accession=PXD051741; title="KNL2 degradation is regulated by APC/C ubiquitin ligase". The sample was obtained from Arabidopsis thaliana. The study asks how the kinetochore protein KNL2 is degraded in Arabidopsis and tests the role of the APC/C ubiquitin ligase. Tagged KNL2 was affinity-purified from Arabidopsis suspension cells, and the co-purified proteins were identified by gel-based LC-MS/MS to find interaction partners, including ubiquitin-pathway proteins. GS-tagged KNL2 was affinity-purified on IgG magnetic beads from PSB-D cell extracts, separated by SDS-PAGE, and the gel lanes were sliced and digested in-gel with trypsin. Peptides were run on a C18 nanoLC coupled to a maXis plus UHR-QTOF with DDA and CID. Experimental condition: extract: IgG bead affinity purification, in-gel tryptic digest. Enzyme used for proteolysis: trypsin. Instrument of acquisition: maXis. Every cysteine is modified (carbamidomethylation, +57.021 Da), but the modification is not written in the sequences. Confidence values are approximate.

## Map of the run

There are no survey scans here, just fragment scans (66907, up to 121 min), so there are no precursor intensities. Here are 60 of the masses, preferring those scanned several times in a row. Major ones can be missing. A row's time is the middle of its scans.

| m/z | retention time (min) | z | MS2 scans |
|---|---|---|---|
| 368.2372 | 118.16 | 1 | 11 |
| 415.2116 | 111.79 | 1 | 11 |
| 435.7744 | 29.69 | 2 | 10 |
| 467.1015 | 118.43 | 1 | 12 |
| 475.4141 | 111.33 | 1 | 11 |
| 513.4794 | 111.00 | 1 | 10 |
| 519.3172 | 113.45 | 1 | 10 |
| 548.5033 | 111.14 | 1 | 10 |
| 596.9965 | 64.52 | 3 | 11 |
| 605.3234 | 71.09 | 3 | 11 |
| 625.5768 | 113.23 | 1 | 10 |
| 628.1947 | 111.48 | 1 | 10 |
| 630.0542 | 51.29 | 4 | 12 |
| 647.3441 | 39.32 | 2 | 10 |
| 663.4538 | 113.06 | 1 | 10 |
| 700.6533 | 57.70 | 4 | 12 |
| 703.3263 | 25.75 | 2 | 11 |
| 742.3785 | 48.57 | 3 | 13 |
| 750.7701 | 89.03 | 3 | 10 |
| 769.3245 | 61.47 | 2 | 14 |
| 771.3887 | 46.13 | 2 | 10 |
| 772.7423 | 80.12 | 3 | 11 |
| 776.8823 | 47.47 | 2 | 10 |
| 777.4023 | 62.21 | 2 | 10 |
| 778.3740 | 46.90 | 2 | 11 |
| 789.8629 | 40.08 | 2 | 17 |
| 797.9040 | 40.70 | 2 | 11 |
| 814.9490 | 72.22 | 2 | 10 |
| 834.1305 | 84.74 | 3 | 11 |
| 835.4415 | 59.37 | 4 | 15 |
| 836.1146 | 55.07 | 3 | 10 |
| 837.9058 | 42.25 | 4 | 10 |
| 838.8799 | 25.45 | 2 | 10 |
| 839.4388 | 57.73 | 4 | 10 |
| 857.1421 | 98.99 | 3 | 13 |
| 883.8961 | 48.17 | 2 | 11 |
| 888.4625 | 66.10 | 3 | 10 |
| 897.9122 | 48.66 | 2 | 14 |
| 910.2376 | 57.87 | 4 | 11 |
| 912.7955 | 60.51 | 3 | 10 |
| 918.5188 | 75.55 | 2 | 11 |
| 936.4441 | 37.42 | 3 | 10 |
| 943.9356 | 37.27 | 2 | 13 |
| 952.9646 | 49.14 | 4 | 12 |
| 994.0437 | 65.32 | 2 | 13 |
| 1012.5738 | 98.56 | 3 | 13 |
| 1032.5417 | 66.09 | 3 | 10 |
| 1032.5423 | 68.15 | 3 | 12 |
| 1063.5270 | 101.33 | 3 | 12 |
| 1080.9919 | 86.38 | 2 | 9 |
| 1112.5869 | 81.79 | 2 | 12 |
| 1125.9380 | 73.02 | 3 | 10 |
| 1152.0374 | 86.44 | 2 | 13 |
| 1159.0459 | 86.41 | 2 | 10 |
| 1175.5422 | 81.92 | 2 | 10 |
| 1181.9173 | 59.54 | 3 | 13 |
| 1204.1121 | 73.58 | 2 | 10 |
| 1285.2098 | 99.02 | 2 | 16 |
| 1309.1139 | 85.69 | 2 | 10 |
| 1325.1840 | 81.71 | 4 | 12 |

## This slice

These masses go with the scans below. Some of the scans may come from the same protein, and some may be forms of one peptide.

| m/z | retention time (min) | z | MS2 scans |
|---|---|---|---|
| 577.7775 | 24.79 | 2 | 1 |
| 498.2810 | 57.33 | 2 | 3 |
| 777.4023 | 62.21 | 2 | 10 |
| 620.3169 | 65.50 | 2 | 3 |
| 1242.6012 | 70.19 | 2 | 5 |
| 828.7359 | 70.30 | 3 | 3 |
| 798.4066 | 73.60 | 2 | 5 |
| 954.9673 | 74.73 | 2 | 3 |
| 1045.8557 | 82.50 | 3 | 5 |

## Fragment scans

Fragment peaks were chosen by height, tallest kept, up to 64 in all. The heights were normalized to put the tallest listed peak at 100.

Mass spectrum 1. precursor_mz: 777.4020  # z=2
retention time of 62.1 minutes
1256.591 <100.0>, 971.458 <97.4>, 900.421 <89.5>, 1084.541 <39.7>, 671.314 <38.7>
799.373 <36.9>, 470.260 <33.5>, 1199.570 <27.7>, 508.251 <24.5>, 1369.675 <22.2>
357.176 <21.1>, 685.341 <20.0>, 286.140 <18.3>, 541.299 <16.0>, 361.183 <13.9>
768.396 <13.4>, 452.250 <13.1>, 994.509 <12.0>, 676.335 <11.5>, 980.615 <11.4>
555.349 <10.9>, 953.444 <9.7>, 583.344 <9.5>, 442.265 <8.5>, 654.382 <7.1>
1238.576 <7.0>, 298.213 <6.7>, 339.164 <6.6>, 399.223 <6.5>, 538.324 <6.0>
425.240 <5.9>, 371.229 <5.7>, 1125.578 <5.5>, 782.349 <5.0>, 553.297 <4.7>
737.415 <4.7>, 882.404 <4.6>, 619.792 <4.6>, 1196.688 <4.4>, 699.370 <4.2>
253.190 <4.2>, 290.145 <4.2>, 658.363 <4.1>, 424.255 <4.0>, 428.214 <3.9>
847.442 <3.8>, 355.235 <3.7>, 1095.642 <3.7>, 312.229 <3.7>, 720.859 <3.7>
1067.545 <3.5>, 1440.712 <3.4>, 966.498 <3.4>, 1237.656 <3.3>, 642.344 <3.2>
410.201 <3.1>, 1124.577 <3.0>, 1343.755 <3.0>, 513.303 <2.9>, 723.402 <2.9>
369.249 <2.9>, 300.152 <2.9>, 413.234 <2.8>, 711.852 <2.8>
Peak identities:
ion	m/z
y2	290.145
y3	361.183
y4	508.251
y5	671.314
y6	799.373
y7	900.421
y8	971.458
y9	1084.541
y10	1199.570
y11	1256.591
y12	1369.675
y12^2	685.341
y13	1440.712
y13^2	720.859
b3	298.213
b4	355.235
b5	470.260
b6	583.344
b7	654.382
y6-NH3	782.349
y7-H2O	882.404
y8-H2O	953.444
y11-H2O	1238.576
y11-H2O^2	619.792
y12-H2O^2	676.335
y13-H2O^2	711.852
b5-H2O	452.250
b8-H2O	737.415
a5	442.265
a6	555.349
precursor-H2O^2	768.396
internal IGD	286.140
internal AIGD	357.176
internal IGDL	399.223
Peptide call: LAIGDLATQYFADR, probability 99%
From: T-complex protein 1 subunit eta (CCT7, Q9SF16)

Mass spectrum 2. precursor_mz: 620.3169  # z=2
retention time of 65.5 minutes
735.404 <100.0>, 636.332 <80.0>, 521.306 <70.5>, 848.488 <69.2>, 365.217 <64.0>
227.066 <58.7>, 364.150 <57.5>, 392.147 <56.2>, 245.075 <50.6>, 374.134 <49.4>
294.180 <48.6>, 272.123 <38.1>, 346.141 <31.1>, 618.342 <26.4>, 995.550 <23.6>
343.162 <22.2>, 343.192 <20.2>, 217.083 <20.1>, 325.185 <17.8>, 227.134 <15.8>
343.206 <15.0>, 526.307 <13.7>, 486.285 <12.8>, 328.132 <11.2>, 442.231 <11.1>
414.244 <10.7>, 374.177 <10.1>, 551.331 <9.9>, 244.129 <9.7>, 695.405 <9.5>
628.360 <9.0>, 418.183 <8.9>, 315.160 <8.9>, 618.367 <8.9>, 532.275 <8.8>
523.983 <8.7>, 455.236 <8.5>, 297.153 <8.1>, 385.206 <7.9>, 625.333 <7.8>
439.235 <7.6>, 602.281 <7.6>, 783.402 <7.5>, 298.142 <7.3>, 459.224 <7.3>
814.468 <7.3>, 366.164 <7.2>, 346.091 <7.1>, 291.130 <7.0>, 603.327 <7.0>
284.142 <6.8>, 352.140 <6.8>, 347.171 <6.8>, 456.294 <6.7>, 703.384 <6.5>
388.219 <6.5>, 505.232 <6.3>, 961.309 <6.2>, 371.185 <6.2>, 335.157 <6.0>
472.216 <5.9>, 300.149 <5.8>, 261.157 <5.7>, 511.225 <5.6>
Peak identities:
ion	m/z
y2	294.180
y3	365.217
y5	521.306
y5^2	261.157
y6	636.332
y7	735.404
y8	848.488
y9	995.550
b2	245.075
b3	392.147
b4	505.232
b2-H2O	227.066
b3-H2O	374.134
a2	217.083
a3	364.150
internal VDG	272.123
internal DGVA	343.162
internal LVDG	385.206
Peptide call: [Acetyl]-DSFLVDGVAFK, probability 90%
From: T-complex protein 1 subunit eta (CCT7, Q9SF16)

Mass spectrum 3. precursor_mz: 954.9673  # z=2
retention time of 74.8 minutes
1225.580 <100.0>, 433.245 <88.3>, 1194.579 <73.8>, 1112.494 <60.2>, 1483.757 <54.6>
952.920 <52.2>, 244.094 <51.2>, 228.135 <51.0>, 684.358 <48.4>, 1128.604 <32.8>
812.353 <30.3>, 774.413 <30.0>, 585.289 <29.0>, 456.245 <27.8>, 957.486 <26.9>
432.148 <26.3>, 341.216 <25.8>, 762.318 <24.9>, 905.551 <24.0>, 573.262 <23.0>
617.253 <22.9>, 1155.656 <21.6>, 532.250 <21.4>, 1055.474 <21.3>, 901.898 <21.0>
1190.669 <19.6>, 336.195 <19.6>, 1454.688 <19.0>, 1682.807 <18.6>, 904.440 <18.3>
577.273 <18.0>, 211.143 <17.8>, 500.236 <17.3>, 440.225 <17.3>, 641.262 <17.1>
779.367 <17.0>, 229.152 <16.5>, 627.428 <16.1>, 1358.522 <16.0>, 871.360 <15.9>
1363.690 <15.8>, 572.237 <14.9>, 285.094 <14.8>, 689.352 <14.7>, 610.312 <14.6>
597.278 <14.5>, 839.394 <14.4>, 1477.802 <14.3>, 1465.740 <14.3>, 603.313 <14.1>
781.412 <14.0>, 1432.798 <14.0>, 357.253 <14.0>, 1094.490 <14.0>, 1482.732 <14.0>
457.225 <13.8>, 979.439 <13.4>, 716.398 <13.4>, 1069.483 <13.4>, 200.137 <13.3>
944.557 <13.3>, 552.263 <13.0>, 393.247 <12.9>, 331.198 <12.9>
Peak identities:
ion	m/z
y4	552.263
y8	1055.474
y9	1112.494
y10	1225.580
b2	228.135
b3	341.216
b4	456.245
b5	585.289
b6	684.358
y9-H2O	1094.490
a2	200.137
Peptide call: NIIDEVLGTCEIFEEK, probability 99%
From: T-complex protein 1 subunit eta (CCT7, Q9SF16)

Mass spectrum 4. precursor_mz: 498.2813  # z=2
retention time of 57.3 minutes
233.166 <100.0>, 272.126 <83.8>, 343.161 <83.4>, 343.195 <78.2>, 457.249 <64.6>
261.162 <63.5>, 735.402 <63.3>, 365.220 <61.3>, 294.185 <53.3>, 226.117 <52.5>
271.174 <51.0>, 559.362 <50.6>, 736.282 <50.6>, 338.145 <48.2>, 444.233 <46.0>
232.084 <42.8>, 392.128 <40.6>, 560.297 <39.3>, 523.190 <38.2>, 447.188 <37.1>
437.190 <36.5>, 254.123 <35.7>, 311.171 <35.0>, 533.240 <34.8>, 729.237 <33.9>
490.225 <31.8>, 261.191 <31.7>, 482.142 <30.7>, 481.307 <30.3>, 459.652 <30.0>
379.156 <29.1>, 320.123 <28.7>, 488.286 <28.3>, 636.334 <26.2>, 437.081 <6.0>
Against scan 2, this peptide measures about 244.07 Da lighter. Recurring here: scan 2's y2, y3, y6 and y7. Moved by the same mass: that scan's b4 to 261.162 (b2 here).
Peak identities:
ion	m/z
y2	294.185
y3	365.220
y6	636.334
y7	735.402
b2	261.162
b4-H2O	457.249
a2	233.166
internal VDG	272.126
internal DGVA	343.161
Peptide call: FLVDGVAFK, probability 98%
From: T-complex protein 1 subunit eta (CCT7, Q9SF16)

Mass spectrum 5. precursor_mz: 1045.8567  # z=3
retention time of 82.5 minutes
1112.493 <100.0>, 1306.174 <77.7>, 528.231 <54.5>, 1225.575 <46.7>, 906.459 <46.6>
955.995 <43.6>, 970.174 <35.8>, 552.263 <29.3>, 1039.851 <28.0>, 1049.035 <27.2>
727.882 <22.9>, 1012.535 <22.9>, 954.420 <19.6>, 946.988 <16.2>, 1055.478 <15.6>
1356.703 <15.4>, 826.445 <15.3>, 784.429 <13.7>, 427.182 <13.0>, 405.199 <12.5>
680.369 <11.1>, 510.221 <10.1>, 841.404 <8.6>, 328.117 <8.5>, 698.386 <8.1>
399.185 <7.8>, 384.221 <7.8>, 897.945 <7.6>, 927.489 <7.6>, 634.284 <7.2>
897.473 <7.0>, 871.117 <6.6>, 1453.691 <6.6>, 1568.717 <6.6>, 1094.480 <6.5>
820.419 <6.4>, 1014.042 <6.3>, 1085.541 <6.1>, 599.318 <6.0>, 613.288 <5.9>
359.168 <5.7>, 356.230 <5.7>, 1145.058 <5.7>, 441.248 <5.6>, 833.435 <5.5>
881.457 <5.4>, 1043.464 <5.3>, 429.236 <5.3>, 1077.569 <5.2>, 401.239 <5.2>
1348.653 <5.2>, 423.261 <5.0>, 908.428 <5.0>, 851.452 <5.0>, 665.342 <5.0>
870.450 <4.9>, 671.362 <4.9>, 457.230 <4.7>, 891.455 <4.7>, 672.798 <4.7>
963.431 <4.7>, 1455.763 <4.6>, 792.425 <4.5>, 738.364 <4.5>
Against scan 3, this peptide measures about 1226.63 Da heavier. Shared peaks include that scan's y4, y8, y9 and y10.
Peak identities:
ion	m/z
y3	405.199
y4	552.263
y5	665.342
y7	954.420
y8	1055.478
y8^2	528.231
y9	1112.493
y10	1225.575
y10^2	613.288
y12	1453.691
y13	1568.717
y14^2	841.404
y15^2	897.945
b5	384.221
b6	441.248
b8	599.318
b9	698.386
b10	826.445
b11	927.489
y9-H2O	1094.480
b9-H2O	680.369
a5	356.230
precursor-H2O^3	1039.851
internal IDEV	457.230
Peptide call: VAAAAGGTVQTSVNNIIDEVLGTCEIFEEK, probability 99%
From: T-complex protein 1 subunit eta (CCT7, Q9SF16)

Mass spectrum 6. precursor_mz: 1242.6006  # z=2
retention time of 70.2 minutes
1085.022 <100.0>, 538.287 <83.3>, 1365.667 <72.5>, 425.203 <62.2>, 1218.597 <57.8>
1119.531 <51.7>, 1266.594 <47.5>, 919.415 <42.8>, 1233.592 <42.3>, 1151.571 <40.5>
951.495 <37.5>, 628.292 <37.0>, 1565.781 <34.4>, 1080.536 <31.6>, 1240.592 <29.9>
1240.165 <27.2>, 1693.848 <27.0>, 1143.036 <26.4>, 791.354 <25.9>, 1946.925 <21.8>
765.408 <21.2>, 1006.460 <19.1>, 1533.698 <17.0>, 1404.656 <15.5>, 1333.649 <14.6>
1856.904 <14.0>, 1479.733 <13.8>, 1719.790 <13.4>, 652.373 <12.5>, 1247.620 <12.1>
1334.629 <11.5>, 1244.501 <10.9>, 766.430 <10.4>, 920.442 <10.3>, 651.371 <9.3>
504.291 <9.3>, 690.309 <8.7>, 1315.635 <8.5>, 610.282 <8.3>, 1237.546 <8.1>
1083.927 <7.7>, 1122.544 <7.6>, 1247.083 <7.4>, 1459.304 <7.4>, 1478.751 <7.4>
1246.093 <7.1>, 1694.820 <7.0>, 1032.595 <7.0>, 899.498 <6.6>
Peak identities:
ion	m/z
y3	425.203
y4	538.287
y5	651.371
y6	765.408
y7	951.495
y8	1080.536
y9	1151.571
y10	1266.594
y11	1365.667
y12	1478.751
y13	1565.781
y14	1693.848
y15	1856.904
y18^2	1085.022
b6	628.292
b7	791.354
b8	919.415
b9	1006.460
b10	1119.531
b11	1218.597
b13	1404.656
b14	1533.698
b15	1719.790
b17	1946.925
y15-NH3^2	920.442
b6-H2O	610.282
precursor-H2O^2	1233.592
Peptide call: LSDPSQYQSIVDAEWNIIYDK, probability 99%
From: T-complex protein 1 subunit eta (CCT7, Q9SF16)

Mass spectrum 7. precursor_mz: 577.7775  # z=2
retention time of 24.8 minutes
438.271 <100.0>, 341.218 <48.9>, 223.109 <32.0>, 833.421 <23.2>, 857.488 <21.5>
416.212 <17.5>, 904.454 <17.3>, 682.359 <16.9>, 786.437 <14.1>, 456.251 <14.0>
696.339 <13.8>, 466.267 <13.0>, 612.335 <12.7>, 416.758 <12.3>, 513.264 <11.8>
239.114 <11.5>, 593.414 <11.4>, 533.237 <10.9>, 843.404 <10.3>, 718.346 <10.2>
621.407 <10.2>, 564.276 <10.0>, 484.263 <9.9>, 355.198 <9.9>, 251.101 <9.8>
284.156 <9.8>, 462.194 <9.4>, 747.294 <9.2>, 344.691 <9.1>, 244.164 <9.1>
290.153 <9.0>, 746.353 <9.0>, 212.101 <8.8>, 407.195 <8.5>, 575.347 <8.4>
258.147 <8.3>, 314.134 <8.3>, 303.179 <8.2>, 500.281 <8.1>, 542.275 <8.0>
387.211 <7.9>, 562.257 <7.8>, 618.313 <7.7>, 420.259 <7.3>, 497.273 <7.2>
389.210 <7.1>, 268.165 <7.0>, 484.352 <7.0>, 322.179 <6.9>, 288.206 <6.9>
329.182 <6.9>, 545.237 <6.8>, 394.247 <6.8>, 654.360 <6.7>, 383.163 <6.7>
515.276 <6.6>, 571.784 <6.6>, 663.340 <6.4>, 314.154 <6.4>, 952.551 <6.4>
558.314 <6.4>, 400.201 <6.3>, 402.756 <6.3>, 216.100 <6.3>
Peak identities:
ion	m/z
y2	244.164
y4	500.281
y7	833.421
y8	904.454
b2	251.101
y3-NH3	355.198
a2	223.109
Peptide call: SYAGFEQQPK, probability 70%
From: T-complex protein 1 subunit eta (CCT7, Q9SF16), if the peptide is right

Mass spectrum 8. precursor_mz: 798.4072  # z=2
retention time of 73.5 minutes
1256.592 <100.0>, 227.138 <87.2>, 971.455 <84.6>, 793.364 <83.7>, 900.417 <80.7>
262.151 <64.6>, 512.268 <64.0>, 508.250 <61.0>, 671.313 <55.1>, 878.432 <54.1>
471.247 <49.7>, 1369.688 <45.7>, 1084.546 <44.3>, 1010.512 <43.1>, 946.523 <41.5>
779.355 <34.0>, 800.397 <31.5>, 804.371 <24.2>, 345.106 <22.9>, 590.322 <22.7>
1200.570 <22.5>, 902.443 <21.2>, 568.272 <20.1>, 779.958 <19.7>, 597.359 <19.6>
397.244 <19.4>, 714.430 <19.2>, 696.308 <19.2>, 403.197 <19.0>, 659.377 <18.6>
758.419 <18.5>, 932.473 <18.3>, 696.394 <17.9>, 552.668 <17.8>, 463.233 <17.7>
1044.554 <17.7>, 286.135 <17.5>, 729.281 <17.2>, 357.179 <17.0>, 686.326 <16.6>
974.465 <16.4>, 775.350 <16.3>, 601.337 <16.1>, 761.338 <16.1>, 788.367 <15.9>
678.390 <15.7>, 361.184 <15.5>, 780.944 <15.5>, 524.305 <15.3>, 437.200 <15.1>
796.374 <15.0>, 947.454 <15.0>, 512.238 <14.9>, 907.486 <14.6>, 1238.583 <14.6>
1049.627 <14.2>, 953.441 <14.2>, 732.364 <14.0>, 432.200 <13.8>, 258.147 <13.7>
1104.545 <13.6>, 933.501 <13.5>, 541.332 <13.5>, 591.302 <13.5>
Against scan 1, this peptide measures about 42.01 Da heavier. Recurring here: that scan's y3, y4, y5, y7, y8, y9, y11 and y12. Moved by the same mass: that scan's b4 to 397.244, b5 to 512.268, b7 to 696.394.
Peak identities:
ion	m/z
y3	361.184
y4	508.250
y5	671.313
y7	900.417
y8	971.455
y9	1084.546
y11	1256.592
y12	1369.688
b2	227.138
b4	397.244
b5	512.268
b7	696.394
y8-H2O	953.441
y11-H2O	1238.583
b7-H2O	678.390
b9-H2O	907.486
Peptide call: [Acetyl]-LAIGDLATQYFADR, probability 85%
From: T-complex protein 1 subunit eta (CCT7, Q9SF16)

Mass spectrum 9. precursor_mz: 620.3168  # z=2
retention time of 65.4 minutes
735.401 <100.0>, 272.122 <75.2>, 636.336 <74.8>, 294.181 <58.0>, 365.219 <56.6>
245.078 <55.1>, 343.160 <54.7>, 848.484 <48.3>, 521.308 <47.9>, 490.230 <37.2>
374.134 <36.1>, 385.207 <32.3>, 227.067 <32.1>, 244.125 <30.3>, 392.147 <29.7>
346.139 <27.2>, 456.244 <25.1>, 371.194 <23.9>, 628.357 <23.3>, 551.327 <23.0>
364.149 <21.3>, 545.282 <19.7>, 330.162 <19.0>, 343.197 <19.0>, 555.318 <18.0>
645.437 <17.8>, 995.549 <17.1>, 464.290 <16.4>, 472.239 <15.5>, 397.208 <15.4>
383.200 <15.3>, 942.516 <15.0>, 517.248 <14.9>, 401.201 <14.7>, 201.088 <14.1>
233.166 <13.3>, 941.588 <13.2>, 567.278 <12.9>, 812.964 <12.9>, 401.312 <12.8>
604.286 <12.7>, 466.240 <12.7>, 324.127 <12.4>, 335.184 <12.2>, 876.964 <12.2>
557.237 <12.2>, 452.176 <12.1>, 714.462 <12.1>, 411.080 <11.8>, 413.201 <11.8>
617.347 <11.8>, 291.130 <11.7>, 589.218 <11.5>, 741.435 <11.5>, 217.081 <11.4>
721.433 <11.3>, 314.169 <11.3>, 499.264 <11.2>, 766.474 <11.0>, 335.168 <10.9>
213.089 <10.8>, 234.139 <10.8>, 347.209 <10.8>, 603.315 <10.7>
The same precursor as scan 2 and at about the same time. The peaks in common include scan 2's b3, y2, y3, y5, y6, y7, y8 and y9.
Peak identities:
ion	m/z
y2	294.181
y3	365.219
y4	464.290
y5	521.308
y6	636.336
y7	735.401
y8	848.484
y9	995.549
b2	245.078
b3	392.147
b5	604.286
y3-H2O	347.209
b2-H2O	227.067
b3-H2O	374.134
a2	217.081
a3	364.149
internal VDG	272.122
internal DGVA	343.160
internal VDGV	371.194
internal LVDG	385.207
Peptide call: [Acetyl]-DSFLVDGVAFK, probability 90%
From: T-complex protein 1 subunit eta (CCT7, Q9SF16)

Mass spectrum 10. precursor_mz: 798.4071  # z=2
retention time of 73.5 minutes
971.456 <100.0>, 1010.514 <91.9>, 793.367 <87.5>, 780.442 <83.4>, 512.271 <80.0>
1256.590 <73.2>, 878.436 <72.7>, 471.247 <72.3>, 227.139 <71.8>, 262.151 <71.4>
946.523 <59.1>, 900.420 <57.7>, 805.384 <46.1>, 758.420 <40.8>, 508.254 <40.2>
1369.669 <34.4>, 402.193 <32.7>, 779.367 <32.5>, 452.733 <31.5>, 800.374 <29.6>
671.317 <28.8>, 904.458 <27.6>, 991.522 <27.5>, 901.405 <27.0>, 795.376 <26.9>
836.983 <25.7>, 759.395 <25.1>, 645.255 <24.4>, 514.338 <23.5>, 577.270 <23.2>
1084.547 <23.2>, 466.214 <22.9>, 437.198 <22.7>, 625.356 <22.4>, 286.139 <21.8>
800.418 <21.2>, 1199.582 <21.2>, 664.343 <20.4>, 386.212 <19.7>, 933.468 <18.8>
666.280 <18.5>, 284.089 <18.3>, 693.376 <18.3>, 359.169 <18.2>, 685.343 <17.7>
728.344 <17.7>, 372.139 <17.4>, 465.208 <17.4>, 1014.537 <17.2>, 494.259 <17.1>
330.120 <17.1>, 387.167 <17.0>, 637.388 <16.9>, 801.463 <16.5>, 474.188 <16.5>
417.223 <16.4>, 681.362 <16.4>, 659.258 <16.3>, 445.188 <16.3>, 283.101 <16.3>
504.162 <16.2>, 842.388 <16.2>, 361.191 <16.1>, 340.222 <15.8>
The same precursor as scan 8 and at about the same time. The peaks in common include that scan's b5, y4, y5, y7, y8, y9, y11 and y12.
Peak identities:
ion	m/z
y4	508.254
y5	671.317
y7	900.420
y8	971.456
y9	1084.547
y10	1199.582
y11	1256.590
y12	1369.669
y12^2	685.343
b2	227.139
b3	340.222
b5	512.271
b6	625.356
b5-H2O	494.259
internal IGD	286.139
Peptide call: [Acetyl]-LAIGDLATQYFADR, probability 85%
From: T-complex protein 1 subunit eta (CCT7, Q9SF16)

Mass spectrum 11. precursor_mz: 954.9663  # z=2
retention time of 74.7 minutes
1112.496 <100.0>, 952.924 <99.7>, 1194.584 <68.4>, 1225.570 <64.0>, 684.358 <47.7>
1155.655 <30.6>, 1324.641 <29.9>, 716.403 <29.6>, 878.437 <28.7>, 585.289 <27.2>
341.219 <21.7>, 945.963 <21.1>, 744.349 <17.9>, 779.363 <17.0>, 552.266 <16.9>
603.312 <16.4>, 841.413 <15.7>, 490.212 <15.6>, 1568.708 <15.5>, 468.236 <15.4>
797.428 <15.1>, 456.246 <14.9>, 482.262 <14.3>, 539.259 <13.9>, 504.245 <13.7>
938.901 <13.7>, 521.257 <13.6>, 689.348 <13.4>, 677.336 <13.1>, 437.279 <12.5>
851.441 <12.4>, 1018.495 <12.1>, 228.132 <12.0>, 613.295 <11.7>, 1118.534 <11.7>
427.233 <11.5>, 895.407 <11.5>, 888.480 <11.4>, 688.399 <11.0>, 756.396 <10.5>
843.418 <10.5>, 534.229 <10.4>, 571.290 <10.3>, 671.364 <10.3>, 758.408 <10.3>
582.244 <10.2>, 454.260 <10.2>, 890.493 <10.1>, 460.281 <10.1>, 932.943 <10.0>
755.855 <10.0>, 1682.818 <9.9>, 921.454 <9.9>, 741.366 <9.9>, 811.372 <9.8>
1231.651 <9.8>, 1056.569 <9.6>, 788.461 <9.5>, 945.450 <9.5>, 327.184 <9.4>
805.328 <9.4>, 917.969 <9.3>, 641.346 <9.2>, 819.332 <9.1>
Same precursor as scan 3 and at about the same time. Shared peaks include that scan's b2, b3, b4, b5, b6, y4, y9 and y10.
Peak identities:
ion	m/z
y4	552.266
y9	1112.496
y10	1225.570
y10^2	613.295
y11	1324.641
y13	1568.708
y14^2	841.413
b2	228.132
b3	341.219
b4	456.246
b5	585.289
b6	684.358
b7	797.428
precursor-H2O^2	945.963
Peptide call: NIIDEVLGTCEIFEEK, probability 90%
From: T-complex protein 1 subunit eta (CCT7, Q9SF16)

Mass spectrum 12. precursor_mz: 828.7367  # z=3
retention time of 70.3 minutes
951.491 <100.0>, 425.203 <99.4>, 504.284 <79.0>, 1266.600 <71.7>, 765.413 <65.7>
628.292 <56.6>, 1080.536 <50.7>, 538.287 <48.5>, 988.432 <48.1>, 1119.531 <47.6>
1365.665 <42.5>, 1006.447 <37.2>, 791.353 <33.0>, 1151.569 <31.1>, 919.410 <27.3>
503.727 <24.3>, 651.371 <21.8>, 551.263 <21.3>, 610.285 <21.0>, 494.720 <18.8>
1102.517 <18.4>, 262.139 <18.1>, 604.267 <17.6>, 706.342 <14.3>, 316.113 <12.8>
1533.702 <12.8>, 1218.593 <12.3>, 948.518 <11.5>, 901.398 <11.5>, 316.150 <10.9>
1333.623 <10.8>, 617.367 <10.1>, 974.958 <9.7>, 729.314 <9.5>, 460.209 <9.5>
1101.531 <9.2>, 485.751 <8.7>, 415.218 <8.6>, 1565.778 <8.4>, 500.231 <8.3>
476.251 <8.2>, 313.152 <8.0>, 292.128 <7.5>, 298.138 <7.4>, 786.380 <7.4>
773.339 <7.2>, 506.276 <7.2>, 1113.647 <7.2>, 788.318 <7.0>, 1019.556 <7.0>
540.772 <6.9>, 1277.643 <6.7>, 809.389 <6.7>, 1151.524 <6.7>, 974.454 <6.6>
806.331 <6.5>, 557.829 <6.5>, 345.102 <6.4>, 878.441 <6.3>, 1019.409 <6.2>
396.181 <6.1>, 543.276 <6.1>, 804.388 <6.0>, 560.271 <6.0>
Same neutral mass as scan 6, at another charge and at about the same time. The peaks in common include scan 6's y5, y6, y7, y8, y9, y10, y11 and y13.
Peak identities:
ion	m/z
y2	262.139
y3	425.203
y4	538.287
y5	651.371
y6	765.413
y7	951.491
y7^2	476.251
y8	1080.536
y8^2	540.772
y9	1151.569
y10	1266.600
y11	1365.665
y13	1565.778
b3	316.150
b5	500.231
b6	628.292
b7	791.353
b8	919.410
b9	1006.447
b10	1119.531
b11	1218.593
b12	1333.623
b14	1533.702
b3-H2O	298.138
b6-H2O	610.285
b7-H2O	773.339
b8-H2O	901.398
b9-H2O	988.432
b10-H2O	1101.531
internal QY	292.128
internal PSQ	313.152
internal DAE	316.113
internal SIVD	415.218
internal PSQYQ	604.267
Peptide call: LSDPSQYQSIVDAEWNIIYDK, probability 99%
From: T-complex protein 1 subunit eta (CCT7, Q9SF16)
Probable co-eluting peptide: DGGFEEAMSLLPIM[Oxidation]K, 2+, precursor 827.40. Ions: y4 504.284, y5 617.367, y8 948.518, y9 1019.556, y11 1277.643

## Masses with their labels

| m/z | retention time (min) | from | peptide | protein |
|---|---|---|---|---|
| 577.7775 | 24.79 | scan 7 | SYAGFEQQPK (uncertain) | CCT7, if the peptide is right |
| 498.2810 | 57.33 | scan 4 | FLVDGVAFK | CCT7 |
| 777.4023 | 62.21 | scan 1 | LAIGDLATQYFADR | CCT7 |
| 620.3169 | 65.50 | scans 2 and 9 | [Acetyl]-DSFLVDGVAFK | CCT7 |
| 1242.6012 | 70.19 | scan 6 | LSDPSQYQSIVDAEWNIIYDK | CCT7 |
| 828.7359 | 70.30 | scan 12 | LSDPSQYQSIVDAEWNIIYDK | CCT7 |
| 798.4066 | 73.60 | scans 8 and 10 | [Acetyl]-LAIGDLATQYFADR | CCT7 |
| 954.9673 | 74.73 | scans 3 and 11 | NIIDEVLGTCEIFEEK | CCT7 |
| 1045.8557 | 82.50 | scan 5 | VAAAAGGTVQTSVNNIIDEVLGTCEIFEEK | CCT7 |

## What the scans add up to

- Scans 1, 2, 3, 4, 5, 6, 8, 9, 10, 11 and 12: 6 peptides of T-complex protein 1 subunit eta (CCT7, Q9SF16). These scans cover residues 210-220, 260-280, 296-309 and 325-354 of its 557 residues. Scan 7 may belong here too.